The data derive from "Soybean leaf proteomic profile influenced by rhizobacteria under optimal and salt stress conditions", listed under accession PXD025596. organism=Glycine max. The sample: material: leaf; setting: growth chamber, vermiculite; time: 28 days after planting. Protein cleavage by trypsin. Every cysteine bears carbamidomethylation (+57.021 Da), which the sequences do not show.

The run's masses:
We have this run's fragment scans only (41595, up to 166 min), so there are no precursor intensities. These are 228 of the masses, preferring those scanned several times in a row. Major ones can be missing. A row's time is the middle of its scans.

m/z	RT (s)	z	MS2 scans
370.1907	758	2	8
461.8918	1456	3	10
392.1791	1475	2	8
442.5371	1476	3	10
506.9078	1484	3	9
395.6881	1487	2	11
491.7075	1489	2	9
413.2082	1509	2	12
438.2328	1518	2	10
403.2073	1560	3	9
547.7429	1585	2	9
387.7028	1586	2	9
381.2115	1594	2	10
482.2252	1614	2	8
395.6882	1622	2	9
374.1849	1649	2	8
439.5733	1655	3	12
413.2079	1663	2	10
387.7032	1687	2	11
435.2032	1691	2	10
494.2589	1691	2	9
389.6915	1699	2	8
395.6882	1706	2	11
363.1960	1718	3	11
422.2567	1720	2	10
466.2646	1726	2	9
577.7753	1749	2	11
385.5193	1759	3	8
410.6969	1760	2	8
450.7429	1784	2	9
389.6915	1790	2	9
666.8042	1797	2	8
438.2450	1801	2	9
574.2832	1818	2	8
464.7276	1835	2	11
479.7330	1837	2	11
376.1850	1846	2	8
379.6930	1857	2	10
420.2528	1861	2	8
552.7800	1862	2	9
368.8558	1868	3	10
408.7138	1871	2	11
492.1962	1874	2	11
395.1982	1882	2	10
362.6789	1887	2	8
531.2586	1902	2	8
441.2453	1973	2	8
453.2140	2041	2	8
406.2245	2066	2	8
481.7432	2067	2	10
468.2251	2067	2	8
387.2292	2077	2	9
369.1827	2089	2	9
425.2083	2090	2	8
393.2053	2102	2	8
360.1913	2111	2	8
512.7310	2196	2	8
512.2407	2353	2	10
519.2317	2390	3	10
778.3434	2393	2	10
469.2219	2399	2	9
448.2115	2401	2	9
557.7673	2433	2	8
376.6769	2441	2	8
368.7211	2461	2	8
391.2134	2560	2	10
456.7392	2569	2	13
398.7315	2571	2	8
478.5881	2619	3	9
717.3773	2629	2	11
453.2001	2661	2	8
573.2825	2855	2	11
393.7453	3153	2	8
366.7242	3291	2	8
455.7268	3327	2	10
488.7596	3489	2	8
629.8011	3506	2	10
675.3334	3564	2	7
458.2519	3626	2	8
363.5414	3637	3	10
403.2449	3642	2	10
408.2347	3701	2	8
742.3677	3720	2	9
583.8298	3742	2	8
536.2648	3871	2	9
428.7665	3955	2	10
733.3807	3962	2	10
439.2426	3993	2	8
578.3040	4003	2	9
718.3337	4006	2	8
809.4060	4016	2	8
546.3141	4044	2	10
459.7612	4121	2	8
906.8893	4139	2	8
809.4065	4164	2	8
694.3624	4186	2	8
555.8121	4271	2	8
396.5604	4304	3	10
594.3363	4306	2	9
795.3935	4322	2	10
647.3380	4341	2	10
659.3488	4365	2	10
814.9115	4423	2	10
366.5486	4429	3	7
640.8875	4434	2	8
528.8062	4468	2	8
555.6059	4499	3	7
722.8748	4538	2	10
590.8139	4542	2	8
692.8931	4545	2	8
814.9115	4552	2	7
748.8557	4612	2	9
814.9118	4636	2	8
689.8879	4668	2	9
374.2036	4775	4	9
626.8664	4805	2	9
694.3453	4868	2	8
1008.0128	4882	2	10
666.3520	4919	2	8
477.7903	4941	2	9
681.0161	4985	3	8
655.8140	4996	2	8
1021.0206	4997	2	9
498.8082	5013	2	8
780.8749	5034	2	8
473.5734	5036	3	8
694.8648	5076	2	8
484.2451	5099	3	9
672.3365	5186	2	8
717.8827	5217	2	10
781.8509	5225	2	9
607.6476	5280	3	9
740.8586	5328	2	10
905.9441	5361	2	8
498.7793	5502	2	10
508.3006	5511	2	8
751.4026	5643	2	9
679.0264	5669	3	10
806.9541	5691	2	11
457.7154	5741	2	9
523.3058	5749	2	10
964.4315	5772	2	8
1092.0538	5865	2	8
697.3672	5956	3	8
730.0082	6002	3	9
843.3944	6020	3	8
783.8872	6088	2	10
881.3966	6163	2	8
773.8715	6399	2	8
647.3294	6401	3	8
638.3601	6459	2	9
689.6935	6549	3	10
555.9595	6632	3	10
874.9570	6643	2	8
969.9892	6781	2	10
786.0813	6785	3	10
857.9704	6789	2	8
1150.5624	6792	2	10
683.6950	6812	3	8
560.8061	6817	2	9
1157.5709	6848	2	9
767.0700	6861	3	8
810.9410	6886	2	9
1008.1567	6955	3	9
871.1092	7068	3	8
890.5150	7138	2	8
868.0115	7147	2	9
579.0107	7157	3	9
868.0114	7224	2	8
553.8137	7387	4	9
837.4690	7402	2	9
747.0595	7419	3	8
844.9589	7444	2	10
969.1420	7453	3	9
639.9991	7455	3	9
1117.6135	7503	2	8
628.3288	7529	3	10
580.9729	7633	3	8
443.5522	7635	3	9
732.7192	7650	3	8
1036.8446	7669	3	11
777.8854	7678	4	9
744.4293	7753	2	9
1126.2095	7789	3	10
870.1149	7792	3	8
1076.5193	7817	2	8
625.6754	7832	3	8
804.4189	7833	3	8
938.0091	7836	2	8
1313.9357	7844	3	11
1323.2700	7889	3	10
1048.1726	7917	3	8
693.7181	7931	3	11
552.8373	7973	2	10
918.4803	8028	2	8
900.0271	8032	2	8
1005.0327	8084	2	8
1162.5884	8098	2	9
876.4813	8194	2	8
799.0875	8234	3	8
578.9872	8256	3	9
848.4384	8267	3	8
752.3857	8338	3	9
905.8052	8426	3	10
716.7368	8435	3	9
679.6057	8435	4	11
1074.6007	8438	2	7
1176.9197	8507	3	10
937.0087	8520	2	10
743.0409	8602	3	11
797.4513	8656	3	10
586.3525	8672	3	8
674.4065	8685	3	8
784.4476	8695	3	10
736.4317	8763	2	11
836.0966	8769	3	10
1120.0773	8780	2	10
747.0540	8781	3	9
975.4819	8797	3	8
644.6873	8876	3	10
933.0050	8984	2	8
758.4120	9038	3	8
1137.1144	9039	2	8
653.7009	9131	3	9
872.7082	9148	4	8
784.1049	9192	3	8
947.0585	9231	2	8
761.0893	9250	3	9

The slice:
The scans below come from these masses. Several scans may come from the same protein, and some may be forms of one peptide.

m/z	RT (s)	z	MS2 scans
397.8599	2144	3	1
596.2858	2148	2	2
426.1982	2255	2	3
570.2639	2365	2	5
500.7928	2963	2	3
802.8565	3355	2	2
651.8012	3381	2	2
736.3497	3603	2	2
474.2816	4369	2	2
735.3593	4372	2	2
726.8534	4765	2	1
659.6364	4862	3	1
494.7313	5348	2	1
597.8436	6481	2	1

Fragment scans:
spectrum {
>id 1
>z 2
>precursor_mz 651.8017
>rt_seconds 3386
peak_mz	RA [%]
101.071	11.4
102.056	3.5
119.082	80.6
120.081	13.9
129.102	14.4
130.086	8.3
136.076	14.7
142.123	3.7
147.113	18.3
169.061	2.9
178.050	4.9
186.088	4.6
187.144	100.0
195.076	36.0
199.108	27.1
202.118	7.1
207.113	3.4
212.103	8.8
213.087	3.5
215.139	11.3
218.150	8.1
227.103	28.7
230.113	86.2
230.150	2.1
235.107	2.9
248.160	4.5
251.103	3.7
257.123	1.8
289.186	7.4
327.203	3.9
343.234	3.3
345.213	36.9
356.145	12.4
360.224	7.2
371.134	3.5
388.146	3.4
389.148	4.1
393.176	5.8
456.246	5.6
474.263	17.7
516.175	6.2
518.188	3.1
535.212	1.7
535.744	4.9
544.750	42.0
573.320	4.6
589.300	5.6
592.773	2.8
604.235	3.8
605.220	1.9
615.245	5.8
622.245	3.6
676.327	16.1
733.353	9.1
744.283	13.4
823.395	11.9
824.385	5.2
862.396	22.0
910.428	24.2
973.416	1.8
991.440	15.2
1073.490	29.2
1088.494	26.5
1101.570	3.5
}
ID: TQYSFSDNAAAK (confidence 99%)
From: Formate--tetrahydrofolate ligase (LOC100806844, I1NJ85)
Peaks accounted for:
147.113	y1
218.150	y2
289.186	y3
360.224	y4
474.263	y5
589.300	y6
676.327	y7
823.395	y8
910.428	y9
1073.490	y10
230.113	b2
393.176	b3
129.102	y1-H2O
130.086	y1-NH3
212.103	b2-H2O
213.087	b2-NH3
202.118	a2
257.123	int(NAA)
388.146	int(SDNA)
101.071	Imm-Q
120.081	Imm-F
136.076	Imm-Y
Likely co-fragmented peptide: TIPEECVEPTK/2 at m/z 651.82, with b2 215.139, y2 248.160, y3 345.213, y6 733.353, y7 862.396, y8 991.440, y9 1088.494

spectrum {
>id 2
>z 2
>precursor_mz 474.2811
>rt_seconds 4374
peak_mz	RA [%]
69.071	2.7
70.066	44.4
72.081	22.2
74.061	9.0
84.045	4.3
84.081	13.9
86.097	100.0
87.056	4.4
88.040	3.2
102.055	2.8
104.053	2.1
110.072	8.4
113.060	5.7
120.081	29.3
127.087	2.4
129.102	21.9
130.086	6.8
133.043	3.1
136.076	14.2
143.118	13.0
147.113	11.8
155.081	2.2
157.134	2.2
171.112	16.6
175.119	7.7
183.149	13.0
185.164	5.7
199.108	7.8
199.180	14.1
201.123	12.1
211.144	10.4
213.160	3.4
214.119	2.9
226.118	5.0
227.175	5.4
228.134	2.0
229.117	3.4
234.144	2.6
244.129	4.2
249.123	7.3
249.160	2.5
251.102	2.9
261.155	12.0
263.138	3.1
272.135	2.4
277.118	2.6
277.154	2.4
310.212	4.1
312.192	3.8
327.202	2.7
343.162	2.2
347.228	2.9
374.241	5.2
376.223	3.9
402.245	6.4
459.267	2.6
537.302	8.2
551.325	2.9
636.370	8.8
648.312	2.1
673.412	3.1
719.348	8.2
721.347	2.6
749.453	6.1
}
ID: TPLVYLNK (confidence 50%); else TPIVYLNK (confidence 50%)
From: Cysteine synthase (OAS-TL2, A3RM04)
Peaks accounted for (top candidate):
147.113	y1
261.155	y2
374.241	y3
537.302	y4
636.370	y5
749.453	y6
199.108	b2
312.192	b3
129.102	y1-H2O
130.086	y1-NH3
244.129	y2-NH3
74.061	a1
171.112	a2
183.149	int(PL-CO)
185.164	int(LV-CO)
211.144	int(PL)
213.160	int(LV)
228.134	int(LN)
249.160	int(YL-CO)
263.138	int(VY)
277.154	int(YL)
310.212	int(PLV)
376.223	int(LVY)
70.066	Imm-P
72.081	Imm-V
84.081	Imm-K-NH3
86.097	Imm-L/I
87.056	Imm-N
136.076	Imm-Y

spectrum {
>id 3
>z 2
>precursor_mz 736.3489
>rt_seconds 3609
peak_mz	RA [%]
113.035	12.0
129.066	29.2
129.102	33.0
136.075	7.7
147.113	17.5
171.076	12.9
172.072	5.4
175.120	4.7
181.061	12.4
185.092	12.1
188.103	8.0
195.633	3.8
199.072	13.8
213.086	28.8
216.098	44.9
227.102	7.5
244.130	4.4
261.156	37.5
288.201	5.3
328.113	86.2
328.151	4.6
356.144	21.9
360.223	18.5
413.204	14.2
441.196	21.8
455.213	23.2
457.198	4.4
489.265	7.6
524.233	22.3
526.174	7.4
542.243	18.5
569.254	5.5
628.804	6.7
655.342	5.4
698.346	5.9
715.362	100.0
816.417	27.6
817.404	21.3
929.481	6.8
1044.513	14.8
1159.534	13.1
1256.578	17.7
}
ID: TNPDDLTPEEVNK (confidence 99%)
From: Formate--tetrahydrofolate ligase (LOC100806844, I1NJ85)
Peaks accounted for:
147.113	y1
261.156	y2
360.223	y3
489.265	y4
715.362	y6
816.417	y7
929.481	y8
1044.513	y9
1159.534	y10
628.804	y11²⁺
216.098	b2
129.102	y1-H2O
244.130	y2-NH3
698.346	y6-NH3
199.072	b2-NH3
526.174	b5-NH3
188.103	a2
185.092	int(PD-CO)
213.086	int(PD)
227.102	int(PE)
328.113	int(PDD)
328.151	int(TPE)
356.144	int(PEE)
441.196	int(PDDL)
455.213	int(PEEV)
542.243	int(PDDLT)
569.254	int(PEEVN)

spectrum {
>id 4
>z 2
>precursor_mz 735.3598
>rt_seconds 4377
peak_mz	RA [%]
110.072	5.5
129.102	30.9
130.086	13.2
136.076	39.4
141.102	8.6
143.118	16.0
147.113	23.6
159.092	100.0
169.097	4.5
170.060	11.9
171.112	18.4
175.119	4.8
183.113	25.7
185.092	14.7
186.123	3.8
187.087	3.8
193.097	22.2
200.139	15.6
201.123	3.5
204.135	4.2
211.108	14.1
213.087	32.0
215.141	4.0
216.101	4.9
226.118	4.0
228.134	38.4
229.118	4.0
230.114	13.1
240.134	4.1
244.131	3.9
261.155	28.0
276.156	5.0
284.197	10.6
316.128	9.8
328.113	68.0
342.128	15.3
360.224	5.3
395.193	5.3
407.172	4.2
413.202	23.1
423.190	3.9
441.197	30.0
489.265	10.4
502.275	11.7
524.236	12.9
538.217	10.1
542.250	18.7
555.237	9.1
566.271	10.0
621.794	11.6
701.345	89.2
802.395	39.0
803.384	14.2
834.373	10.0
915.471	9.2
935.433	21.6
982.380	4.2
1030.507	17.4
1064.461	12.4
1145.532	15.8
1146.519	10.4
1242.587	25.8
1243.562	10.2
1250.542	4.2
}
ID: INPDDLTPDEVNK (confidence 99%)
From: a variant or close relative of Formate--tetrahydrofolate ligase (LOC100806844, I1NJ85)
Peaks accounted for:
147.113	y1
261.155	y2
360.224	y3
489.265	y4
701.345	y6
802.395	y7
915.471	y8
1030.507	y9
1145.532	y10
1242.587	y11
621.794	y11²⁺
228.134	b2
555.237	b5
129.102	y1-H2O
130.086	y1-NH3
244.131	y2-NH3
211.108	b2-NH3
423.190	b4-NH3
538.217	b5-NH3
200.139	a2
328.113	int(PDD)
342.128	int(PDE)
441.197	int(PDDL)

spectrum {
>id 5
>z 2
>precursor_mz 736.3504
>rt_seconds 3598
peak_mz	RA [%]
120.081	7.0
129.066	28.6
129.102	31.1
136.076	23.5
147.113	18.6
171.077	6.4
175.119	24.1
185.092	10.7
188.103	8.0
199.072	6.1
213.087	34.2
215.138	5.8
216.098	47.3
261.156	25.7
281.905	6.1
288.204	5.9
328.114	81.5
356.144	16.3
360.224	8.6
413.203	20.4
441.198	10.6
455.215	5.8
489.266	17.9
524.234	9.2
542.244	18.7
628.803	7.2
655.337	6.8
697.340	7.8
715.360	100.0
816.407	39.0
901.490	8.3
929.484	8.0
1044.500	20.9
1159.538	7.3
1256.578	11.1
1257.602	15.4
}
Same precursor as scan 3 and at about the same time. Recurring here: scan 3's y2, y3, y4, y6, y7, y8, y10 and y11²⁺.
ID: TNPDDLTPEEVNK (confidence 99%)
From: Formate--tetrahydrofolate ligase (LOC100806844, I1NJ85)
Peaks accounted for:
147.113	y1
261.156	y2
360.224	y3
489.266	y4
715.360	y6
816.407	y7
929.484	y8
1159.538	y10
628.803	y11²⁺
216.098	b2
129.102	y1-H2O
199.072	b2-NH3
188.103	a2
185.092	int(PD-CO)
213.087	int(PD)
215.138	int(LT)
328.114	int(PDD)
356.144	int(PEE)
441.198	int(PDDL)
455.215	int(PEEV)
542.244	int(PDDLT)

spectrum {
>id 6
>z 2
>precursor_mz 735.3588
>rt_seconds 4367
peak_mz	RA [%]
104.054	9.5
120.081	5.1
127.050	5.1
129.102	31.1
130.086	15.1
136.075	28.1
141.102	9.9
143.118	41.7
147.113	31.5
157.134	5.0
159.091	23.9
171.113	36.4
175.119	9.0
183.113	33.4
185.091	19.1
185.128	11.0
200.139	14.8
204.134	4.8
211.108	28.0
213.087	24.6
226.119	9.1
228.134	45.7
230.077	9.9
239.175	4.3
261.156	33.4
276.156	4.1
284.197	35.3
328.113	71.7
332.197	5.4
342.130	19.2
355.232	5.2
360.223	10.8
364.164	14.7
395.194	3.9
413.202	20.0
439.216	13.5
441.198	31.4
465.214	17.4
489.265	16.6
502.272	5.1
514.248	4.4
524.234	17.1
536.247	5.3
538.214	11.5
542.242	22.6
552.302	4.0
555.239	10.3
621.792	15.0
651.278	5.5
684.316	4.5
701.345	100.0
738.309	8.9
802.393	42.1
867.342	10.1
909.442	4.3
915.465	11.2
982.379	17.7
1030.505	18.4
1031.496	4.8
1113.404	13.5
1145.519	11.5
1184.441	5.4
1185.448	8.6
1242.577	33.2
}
The same precursor as scan 4 and at about the same time. Recurring here: that scan's y4, y6, y7, y8, y9, y10, y11 and y11²⁺.
ID: INPDDLTPDEVNK (confidence 99%)
From: a variant or close relative of Formate--tetrahydrofolate ligase (LOC100806844, I1NJ85)
Peaks accounted for:
147.113	y1
261.156	y2
360.223	y3
489.265	y4
701.345	y6
802.393	y7
915.465	y8
1030.505	y9
1145.519	y10
1242.577	y11
621.792	y11²⁺
228.134	b2
555.239	b5
129.102	y1-H2O
130.086	y1-NH3
684.316	y6-NH3
211.108	b2-NH3
538.214	b5-NH3
200.139	a2
328.113	int(PDD)
342.130	int(PDE)
441.198	int(PDDL)
542.242	int(PDDLT)
Likely co-fragmented peptide: GDGGDGTGNWIYEK/2 at m/z 734.82, with b3 230.077, y2 276.156, y3 439.216, y4 552.302, y7 909.442

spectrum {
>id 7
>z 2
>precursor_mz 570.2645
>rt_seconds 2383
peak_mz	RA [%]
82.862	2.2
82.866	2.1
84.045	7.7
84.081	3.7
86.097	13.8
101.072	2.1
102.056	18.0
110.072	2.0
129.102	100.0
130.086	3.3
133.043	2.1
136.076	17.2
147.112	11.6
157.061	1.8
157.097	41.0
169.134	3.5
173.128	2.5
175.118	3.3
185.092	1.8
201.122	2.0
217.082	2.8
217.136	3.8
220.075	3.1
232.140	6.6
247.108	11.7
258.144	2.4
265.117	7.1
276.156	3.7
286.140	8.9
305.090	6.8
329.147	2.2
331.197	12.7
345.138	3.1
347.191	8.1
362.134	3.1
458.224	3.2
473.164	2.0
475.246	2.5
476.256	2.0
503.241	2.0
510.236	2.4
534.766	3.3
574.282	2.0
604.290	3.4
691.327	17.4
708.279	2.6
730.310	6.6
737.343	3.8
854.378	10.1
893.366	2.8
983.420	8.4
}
ID: GVEYSEQAEK (confidence 99%)
From: Formate--tetrahydrofolate ligase (LOC100806844, I1NJ85)
Peaks accounted for:
147.112	y1
276.156	y2
347.191	y3
475.246	y4
604.290	y5
691.327	y6
854.378	y7
983.420	y8
157.097	b2
286.140	b3
130.086	y1-NH3
458.224	y4-NH3
129.102	a2
258.144	a3
217.082	int(SE)
329.147	int(EQA)
345.138	int(SEQ)
84.045	Imm-E-H2O
84.081	Imm-K-NH3
101.072	Imm-Q
102.056	Imm-E
136.076	Imm-Y

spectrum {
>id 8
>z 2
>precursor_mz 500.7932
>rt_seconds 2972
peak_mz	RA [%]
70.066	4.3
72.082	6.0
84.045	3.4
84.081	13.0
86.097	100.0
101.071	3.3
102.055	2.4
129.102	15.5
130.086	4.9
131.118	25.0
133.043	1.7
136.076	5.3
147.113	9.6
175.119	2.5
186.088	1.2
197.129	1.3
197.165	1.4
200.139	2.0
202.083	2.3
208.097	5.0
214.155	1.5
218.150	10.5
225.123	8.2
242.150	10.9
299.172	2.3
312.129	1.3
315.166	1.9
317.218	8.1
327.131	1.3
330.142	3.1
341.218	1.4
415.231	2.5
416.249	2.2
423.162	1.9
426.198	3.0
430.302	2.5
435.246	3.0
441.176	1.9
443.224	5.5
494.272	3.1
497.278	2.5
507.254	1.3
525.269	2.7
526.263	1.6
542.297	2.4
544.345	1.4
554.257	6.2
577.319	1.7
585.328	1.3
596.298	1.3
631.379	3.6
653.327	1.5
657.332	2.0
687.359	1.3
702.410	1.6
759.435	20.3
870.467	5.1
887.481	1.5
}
ID: IQGASNIVAK (confidence 99%)
From: NTF2 domain-containing protein (LOC100777334, C6TFP4)
Peaks accounted for:
147.113	y1
218.150	y2
317.218	y3
430.302	y4
544.345	y5
631.379	y6
702.410	y7
759.435	y8
242.150	b2
299.172	b3
129.102	y1-H2O
130.086	y1-NH3
200.139	y2-H2O
870.467	y9-NH3
435.246	y9-H2O²⁺
225.123	b2-NH3
554.257	b6-NH3
214.155	a2
186.088	int(QG)
202.083	int(SN)
315.166	int(SNI)
330.142	int(GASN)
72.082	Imm-V
84.045	Imm-Q-NH3
84.081	Imm-K-NH3
86.097	Imm-L/I
101.071	Imm-Q

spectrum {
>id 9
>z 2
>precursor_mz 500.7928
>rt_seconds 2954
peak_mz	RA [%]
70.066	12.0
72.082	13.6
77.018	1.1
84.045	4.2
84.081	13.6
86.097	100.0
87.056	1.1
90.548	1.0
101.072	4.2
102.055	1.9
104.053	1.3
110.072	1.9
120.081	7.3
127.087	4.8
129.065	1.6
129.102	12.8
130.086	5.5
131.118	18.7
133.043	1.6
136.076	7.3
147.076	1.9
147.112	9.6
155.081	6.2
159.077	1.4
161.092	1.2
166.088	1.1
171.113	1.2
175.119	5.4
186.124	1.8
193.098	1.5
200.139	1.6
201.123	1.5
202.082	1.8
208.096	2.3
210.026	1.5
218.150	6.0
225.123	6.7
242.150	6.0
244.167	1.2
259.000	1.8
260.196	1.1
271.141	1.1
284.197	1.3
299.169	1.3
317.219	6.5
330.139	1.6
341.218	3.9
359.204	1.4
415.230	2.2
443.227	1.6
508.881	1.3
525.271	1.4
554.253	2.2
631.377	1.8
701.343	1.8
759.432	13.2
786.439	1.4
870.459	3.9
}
Same precursor as scan 8 and at about the same time. Shared peaks include scan 8's b2, b3, y1, y2, y3, y6 and y8.
ID: IQGASNIVAK (confidence 99%)
From: NTF2 domain-containing protein (LOC100777334, C6TFP4)
Peaks accounted for:
147.112	y1
218.150	y2
317.219	y3
631.377	y6
759.432	y8
242.150	b2
299.169	b3
129.102	y1-H2O
130.086	y1-NH3
200.139	y2-H2O
201.123	y2-NH3
870.459	y9-NH3
225.123	b2-NH3
554.253	b6-NH3
129.065	int(GA)
159.077	int(AS)
171.113	int(VA)
202.082	int(SN)
284.197	int(IVA)
330.139	int(GASN)
72.082	Imm-V
84.045	Imm-Q-NH3
84.081	Imm-K-NH3
86.097	Imm-L/I
87.056	Imm-N
101.072	Imm-Q

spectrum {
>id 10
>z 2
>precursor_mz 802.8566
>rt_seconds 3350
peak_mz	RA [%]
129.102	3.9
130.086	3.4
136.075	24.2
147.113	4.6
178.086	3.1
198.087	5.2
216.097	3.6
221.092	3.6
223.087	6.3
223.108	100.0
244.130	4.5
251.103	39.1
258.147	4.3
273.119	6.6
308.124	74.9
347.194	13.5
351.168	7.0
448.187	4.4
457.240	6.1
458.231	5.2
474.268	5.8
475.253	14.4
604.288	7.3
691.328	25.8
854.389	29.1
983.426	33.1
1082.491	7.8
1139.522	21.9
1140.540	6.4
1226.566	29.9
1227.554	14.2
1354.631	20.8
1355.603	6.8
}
Relative to scan 7, this peptide measures about 465.18 Da heavier. Recurring here: scan 7's y1, y3, y4, y5, y6, y7 and y8.
ID: SYGASGVEYSEQAEK (confidence 99%)
From: Formate--tetrahydrofolate ligase (LOC100806844, I1NJ85)
Peaks accounted for:
147.113	y1
347.194	y3
475.253	y4
604.288	y5
691.328	y6
854.389	y7
983.426	y8
1082.491	y9
1139.522	y10
1226.566	y11
1354.631	y13
251.103	b2
308.124	b3
129.102	y1-H2O
130.086	y1-NH3
258.147	y2-H2O
457.240	y4-H2O
458.231	y4-NH3
448.187	b5-H2O
223.108	a2
198.087	int(GAS-H2O)
216.097	int(GAS)
221.092	int(YG)
244.130	int(SGV)
273.119	int(GASG)
136.075	Imm-Y

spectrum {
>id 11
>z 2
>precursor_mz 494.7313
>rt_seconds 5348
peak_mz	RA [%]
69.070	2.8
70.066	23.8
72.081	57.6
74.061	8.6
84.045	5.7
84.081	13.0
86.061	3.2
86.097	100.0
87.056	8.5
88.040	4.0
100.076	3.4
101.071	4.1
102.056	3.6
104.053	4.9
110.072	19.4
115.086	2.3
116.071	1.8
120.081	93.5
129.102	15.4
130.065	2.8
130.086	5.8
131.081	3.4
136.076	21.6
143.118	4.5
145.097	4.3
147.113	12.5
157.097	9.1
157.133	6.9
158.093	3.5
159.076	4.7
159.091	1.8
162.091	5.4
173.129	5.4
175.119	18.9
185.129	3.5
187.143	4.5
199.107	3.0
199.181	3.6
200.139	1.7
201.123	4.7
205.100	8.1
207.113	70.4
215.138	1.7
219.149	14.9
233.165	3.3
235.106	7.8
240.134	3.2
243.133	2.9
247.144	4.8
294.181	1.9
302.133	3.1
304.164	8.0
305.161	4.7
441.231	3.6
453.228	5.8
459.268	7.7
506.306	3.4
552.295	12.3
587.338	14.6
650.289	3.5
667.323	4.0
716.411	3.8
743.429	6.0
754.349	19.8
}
ID: SFSDVMFR (confidence 99%)
From: Formate--tetrahydrofolate ligase (LOC100806844, I1NJ85)
Peaks accounted for:
175.119	y1
453.228	y3
552.295	y4
667.323	y5
754.349	y6
235.106	b2
158.093	y1-NH3
305.161	y2-NH3
650.289	y5-NH3
207.113	a2
302.133	int(SDV)
72.081	Imm-V
88.040	Imm-D
104.053	Imm-M
120.081	Imm-F

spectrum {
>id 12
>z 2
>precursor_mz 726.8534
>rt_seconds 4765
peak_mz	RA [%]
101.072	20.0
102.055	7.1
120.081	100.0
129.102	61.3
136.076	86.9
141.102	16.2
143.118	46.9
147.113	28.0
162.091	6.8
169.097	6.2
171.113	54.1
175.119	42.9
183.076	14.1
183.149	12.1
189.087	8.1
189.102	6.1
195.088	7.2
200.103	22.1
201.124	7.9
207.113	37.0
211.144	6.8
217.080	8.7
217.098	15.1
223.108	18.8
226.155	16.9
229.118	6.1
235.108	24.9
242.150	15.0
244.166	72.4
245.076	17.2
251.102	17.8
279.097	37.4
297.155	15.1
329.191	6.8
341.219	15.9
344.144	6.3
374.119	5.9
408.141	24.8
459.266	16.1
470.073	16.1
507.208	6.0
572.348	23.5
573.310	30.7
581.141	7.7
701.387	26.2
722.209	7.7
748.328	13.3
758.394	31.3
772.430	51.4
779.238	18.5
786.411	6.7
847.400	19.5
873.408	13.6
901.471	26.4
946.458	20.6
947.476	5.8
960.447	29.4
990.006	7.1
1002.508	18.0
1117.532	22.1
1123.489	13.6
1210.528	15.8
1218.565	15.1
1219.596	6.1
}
ID: FSTDTEAELNAVR (confidence 99%)
From: Formate--tetrahydrofolate ligase (LOC100806844, I1NJ85)
Peaks accounted for:
175.119	y1
459.266	y4
572.348	y5
701.387	y6
772.430	y7
901.471	y8
1002.508	y9
1117.532	y10
235.108	b2
217.098	b2-H2O
207.113	a2
102.055	Imm-E
120.081	Imm-F
Likely co-fragmented peptide: GLASYSDGQPFGPR/2 at m/z 726.35, with b2 171.113, b3 242.150, y3 329.191, y5 573.310, y7 758.394, y9 960.447

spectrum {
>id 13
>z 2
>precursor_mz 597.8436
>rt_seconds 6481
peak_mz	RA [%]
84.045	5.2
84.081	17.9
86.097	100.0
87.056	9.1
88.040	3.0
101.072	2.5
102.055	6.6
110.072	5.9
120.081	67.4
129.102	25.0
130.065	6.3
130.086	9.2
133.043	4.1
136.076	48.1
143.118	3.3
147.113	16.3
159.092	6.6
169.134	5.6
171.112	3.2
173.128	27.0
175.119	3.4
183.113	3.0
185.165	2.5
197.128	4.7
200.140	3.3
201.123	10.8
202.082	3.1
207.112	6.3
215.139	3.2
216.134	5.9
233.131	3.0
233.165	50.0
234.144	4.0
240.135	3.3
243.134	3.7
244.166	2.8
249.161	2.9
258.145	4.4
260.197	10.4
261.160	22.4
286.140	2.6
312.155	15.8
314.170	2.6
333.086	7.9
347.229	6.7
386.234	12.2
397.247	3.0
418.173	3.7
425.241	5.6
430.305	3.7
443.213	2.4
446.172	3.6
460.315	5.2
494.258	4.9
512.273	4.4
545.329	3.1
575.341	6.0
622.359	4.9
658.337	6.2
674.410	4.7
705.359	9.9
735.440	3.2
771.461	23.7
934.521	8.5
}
ID: FLYPVDLSIK (confidence 99%)
From: Formate--tetrahydrofolate ligase (LOC100806844, I1NJ85)
Peaks accounted for:
147.113	y1
260.197	y2
347.229	y3
460.315	y4
575.341	y5
674.410	y6
771.461	y7
386.234	y7²⁺
934.521	y8
261.160	b2
129.102	y1-H2O
130.086	y1-NH3
233.165	a2
169.134	int(PV-CO)
173.128	int(LS-CO)
183.113	int(LS-H2O)
197.128	int(PV)
201.123	int(LS)
312.155	int(PVD)
425.241	int(PVDL)
512.273	int(PVDLS)
84.081	Imm-K-NH3
86.097	Imm-L/I
88.040	Imm-D
120.081	Imm-F
136.076	Imm-Y
Likely co-fragmented peptide: SKIEAELSNICDGILK/3 at m/z 597.32, with b2 216.134, y4 430.305, y5 545.329, b6 658.337, y6 705.359

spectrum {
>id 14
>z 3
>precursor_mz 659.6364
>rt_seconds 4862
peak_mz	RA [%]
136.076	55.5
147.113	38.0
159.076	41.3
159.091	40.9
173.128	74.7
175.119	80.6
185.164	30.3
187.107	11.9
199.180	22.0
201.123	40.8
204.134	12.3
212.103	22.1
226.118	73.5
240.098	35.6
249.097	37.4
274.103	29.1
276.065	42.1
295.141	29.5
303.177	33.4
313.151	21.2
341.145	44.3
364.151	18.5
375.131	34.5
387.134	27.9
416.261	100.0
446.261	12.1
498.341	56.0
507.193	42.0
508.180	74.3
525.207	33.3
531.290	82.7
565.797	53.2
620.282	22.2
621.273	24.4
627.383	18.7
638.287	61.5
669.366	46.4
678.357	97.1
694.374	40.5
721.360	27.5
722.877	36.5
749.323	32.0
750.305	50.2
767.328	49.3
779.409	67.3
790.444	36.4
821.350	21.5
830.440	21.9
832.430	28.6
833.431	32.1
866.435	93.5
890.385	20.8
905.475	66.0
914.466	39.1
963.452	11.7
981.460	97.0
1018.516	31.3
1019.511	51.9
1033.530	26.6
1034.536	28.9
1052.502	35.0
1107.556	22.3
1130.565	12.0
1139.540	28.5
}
ID: QHSGDIEASADSTFDLQR (confidence 99%)
From: 60S acidic ribosomal protein P3 (LOC100804776, I1KSX0)
Peaks accounted for:
175.119	y1
303.177	y2
416.261	y3
531.290	y4
678.357	y5
779.409	y6
866.435	y7
981.460	y8
1052.502	y9
1139.540	y10
525.207	b5
638.287	b6
767.328	b7
963.452	y8-H2O
249.097	b2-NH3
507.193	b5-H2O
508.180	b5-NH3
620.282	b6-H2O
621.273	b6-NH3
749.323	b7-H2O
750.305	b7-NH3
821.350	b8-NH3
159.076	int(AS)
274.103	int(SAD)
364.151	int(TFD)

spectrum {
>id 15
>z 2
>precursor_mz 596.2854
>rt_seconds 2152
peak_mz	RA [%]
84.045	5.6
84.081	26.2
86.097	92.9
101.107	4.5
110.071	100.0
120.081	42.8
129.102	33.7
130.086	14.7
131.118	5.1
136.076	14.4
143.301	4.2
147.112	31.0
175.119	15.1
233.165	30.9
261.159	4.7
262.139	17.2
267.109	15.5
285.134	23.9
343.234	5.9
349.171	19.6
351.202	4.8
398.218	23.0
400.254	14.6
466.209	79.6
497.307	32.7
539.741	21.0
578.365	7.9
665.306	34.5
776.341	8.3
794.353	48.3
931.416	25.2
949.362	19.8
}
ID: IFHESTQSDK (confidence 99%)
From: Formate--tetrahydrofolate ligase (LOC100806844, I1NJ85)
Peaks accounted for:
147.112	y1
262.139	y2
349.171	y3
665.306	y6
794.353	y7
931.416	y8
466.209	y8²⁺
539.741	y9²⁺
261.159	b2
398.218	b3
129.102	y1-H2O
130.086	y1-NH3
776.341	y7-H2O
233.165	a2
267.109	int(HE)
285.134	int(FH)
84.045	Imm-E-H2O
84.081	Imm-K-NH3
86.097	Imm-L/I
101.107	Imm-K
110.071	Imm-H
120.081	Imm-F

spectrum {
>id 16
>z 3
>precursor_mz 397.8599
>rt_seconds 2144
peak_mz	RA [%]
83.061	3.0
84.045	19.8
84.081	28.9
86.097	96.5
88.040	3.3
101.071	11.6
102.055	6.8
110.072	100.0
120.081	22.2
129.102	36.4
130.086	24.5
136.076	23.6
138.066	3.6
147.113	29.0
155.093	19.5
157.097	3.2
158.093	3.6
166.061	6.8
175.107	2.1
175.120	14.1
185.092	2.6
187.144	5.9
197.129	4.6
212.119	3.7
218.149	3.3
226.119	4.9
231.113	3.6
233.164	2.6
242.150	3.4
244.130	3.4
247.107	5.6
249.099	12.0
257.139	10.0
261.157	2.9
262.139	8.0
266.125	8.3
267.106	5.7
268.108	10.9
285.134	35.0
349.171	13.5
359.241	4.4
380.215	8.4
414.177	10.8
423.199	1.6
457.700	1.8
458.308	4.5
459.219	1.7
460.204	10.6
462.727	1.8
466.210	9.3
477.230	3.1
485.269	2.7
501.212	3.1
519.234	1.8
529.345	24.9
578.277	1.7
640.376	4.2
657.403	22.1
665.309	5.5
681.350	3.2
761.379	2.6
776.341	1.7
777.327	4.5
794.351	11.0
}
Same neutral mass as scan 15, in a different charge state and at about the same time. Shared peaks include scan 15's b2, y1, y2, y3, y6, y7 and y8²⁺.
ID: IFHESTQSDK (confidence 99%)
From: Formate--tetrahydrofolate ligase (LOC100806844, I1NJ85)
Peaks accounted for:
147.113	y1
262.139	y2
349.171	y3
477.230	y4
578.277	y5
665.309	y6
794.351	y7
466.210	y8²⁺
261.157	b2
129.102	y1-H2O
130.086	y1-NH3
244.130	y2-H2O
459.219	y4-H2O
460.204	y4-NH3
776.341	y7-H2O
777.327	y7-NH3
457.700	y8-NH3²⁺
233.164	a2
249.099	int(HE-H2O)
257.139	int(FH-CO)
267.106	int(HE)
285.134	int(FH)
414.177	int(FHE)
501.212	int(FHES)
84.045	Imm-E-H2O
84.081	Imm-K-NH3
86.097	Imm-L/I
88.040	Imm-D
101.071	Imm-Q
102.055	Imm-E
110.072	Imm-H
120.081	Imm-F
Likely co-fragmented peptide: HQAVALR/2 at m/z 397.73, with y1 175.120, b2 266.125, y3 359.241, y4 458.308, y5 529.345, y6 657.403

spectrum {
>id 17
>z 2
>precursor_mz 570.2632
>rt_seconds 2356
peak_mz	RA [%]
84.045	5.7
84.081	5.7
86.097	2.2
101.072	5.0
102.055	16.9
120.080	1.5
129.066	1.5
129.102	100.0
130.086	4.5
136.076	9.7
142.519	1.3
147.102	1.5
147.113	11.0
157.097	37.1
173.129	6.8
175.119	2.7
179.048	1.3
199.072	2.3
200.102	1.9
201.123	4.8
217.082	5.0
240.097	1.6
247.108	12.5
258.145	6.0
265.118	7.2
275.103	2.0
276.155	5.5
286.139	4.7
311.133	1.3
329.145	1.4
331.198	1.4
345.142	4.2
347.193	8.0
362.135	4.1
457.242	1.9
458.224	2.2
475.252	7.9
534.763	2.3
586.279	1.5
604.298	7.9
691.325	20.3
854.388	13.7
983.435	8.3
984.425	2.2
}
The same precursor as scan 7 and at about the same time. The peaks in common include that scan's y1, y2, y3, y4, y5, y6, y7 and y8.
ID: GVEYSEQAEK (confidence 99%)
From: Formate--tetrahydrofolate ligase (LOC100806844, I1NJ85)
Peaks accounted for:
147.113	y1
276.155	y2
347.193	y3
475.252	y4
604.298	y5
691.325	y6
854.388	y7
983.435	y8
157.097	b2
286.139	b3
130.086	y1-NH3
457.242	y4-H2O
458.224	y4-NH3
586.279	y5-H2O
129.102	a2
258.145	a3
199.072	int(SE-H2O)
200.102	int(QA)
217.082	int(SE)
311.133	int(EQA-H2O)
329.145	int(EQA)
345.142	int(SEQ)
84.045	Imm-E-H2O
84.081	Imm-K-NH3
101.072	Imm-Q
102.055	Imm-E
136.076	Imm-Y

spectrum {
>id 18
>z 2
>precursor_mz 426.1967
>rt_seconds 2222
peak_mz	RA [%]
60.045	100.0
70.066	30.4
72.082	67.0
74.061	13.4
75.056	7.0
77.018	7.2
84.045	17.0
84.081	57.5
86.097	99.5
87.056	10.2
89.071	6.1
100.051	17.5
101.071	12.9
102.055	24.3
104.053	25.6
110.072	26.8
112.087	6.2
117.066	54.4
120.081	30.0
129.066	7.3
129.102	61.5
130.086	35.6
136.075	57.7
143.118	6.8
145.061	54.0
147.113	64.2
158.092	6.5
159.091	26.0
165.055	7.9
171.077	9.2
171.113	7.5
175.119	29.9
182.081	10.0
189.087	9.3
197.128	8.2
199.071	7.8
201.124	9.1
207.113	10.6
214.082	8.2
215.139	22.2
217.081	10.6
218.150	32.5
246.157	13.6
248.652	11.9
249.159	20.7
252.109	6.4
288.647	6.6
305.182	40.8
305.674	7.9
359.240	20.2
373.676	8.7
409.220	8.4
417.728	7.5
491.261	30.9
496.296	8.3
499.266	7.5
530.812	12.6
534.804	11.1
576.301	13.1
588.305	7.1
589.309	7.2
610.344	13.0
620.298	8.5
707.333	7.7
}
ID: SGSEWSAK (confidence 99%)
From: 60S acidic ribosomal protein P3 (LOC100804776, I1KSX0)
Peaks accounted for:
147.113	y1
218.150	y2
305.182	y3
491.261	y4
620.298	y5
707.333	y6
145.061	b2
129.102	y1-H2O
130.086	y1-NH3
201.124	y2-NH3
373.676	y7-H2O²⁺
214.082	b3-H2O
60.045	a1
117.066	a2
84.045	Imm-E-H2O
84.081	Imm-K-NH3
102.055	Imm-E
159.091	Imm-W

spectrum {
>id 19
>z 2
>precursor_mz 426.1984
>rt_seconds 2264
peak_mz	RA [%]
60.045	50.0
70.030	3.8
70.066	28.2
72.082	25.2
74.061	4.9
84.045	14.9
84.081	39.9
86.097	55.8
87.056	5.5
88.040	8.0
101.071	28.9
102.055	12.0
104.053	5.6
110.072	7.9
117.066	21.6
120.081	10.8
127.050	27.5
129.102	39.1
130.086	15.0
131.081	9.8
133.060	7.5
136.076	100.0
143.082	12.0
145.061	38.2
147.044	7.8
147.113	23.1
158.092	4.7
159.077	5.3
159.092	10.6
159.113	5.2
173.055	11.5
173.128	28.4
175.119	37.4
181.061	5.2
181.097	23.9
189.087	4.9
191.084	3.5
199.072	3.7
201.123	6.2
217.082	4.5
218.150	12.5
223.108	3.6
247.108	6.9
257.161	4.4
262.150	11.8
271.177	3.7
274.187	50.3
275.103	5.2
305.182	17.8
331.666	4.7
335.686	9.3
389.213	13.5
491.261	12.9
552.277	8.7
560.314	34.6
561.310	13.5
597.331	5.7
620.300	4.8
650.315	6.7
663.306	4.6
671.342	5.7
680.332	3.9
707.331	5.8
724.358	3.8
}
The same precursor as scan 18. Recurring here: scan 18's b2, y1, y2, y3, y4, y5 and y6.
ID: SGSEWSAK (confidence 99%)
From: 60S acidic ribosomal protein P3 (LOC100804776, I1KSX0)
Peaks accounted for:
147.113	y1
218.150	y2
305.182	y3
491.261	y4
620.300	y5
707.331	y6
145.061	b2
129.102	y1-H2O
130.086	y1-NH3
201.123	y2-NH3
127.050	b2-H2O
60.045	a1
117.066	a2
84.045	Imm-E-H2O
84.081	Imm-K-NH3
102.055	Imm-E
159.092	Imm-W

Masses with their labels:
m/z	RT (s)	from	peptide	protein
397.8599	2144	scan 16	IFHESTQSDK	Formate--tetrahydrofolate ligase (I1NJ85)
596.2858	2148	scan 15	IFHESTQSDK	Formate--tetrahydrofolate ligase (I1NJ85)
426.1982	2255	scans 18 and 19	SGSEWSAK	60S acidic ribosomal protein P3 (I1KSX0)
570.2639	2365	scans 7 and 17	GVEYSEQAEK	Formate--tetrahydrofolate ligase (I1NJ85)
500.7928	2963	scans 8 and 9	IQGASNIVAK	NTF2 domain-containing protein (C6TFP4)
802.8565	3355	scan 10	SYGASGVEYSEQAEK	Formate--tetrahydrofolate ligase (I1NJ85)
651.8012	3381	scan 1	TQYSFSDNAAAK	Formate--tetrahydrofolate ligase (I1NJ85)
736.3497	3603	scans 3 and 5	TNPDDLTPEEVNK	Formate--tetrahydrofolate ligase (I1NJ85)
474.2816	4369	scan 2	TPLVYLNK (I or L uncertain)	OAS-TL2
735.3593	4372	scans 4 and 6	INPDDLTPDEVNK	a variant or close relative of Formate--tetrahydrofolate ligase (I1NJ85)
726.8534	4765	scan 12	FSTDTEAELNAVR	Formate--tetrahydrofolate ligase (I1NJ85)
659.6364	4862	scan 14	QHSGDIEASADSTFDLQR	60S acidic ribosomal protein P3 (I1KSX0)
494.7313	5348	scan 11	SFSDVMFR	Formate--tetrahydrofolate ligase (I1NJ85)
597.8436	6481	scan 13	FLYPVDLSIK	Formate--tetrahydrofolate ligase (I1NJ85)

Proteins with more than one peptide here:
- Scans 1, 3, 4, 5, 6, 7, 10, 11, 12, 13, 15, 16 and 17: 9 peptides of Formate--tetrahydrofolate ligase (LOC100806844, I1NJ85) or of its close relatives.
- Scans 14, 18 and 19: 2 peptides of 60S acidic ribosomal protein P3 (LOC100804776, I1KSX0). These scans cover residues 11-36 of its 120 residues.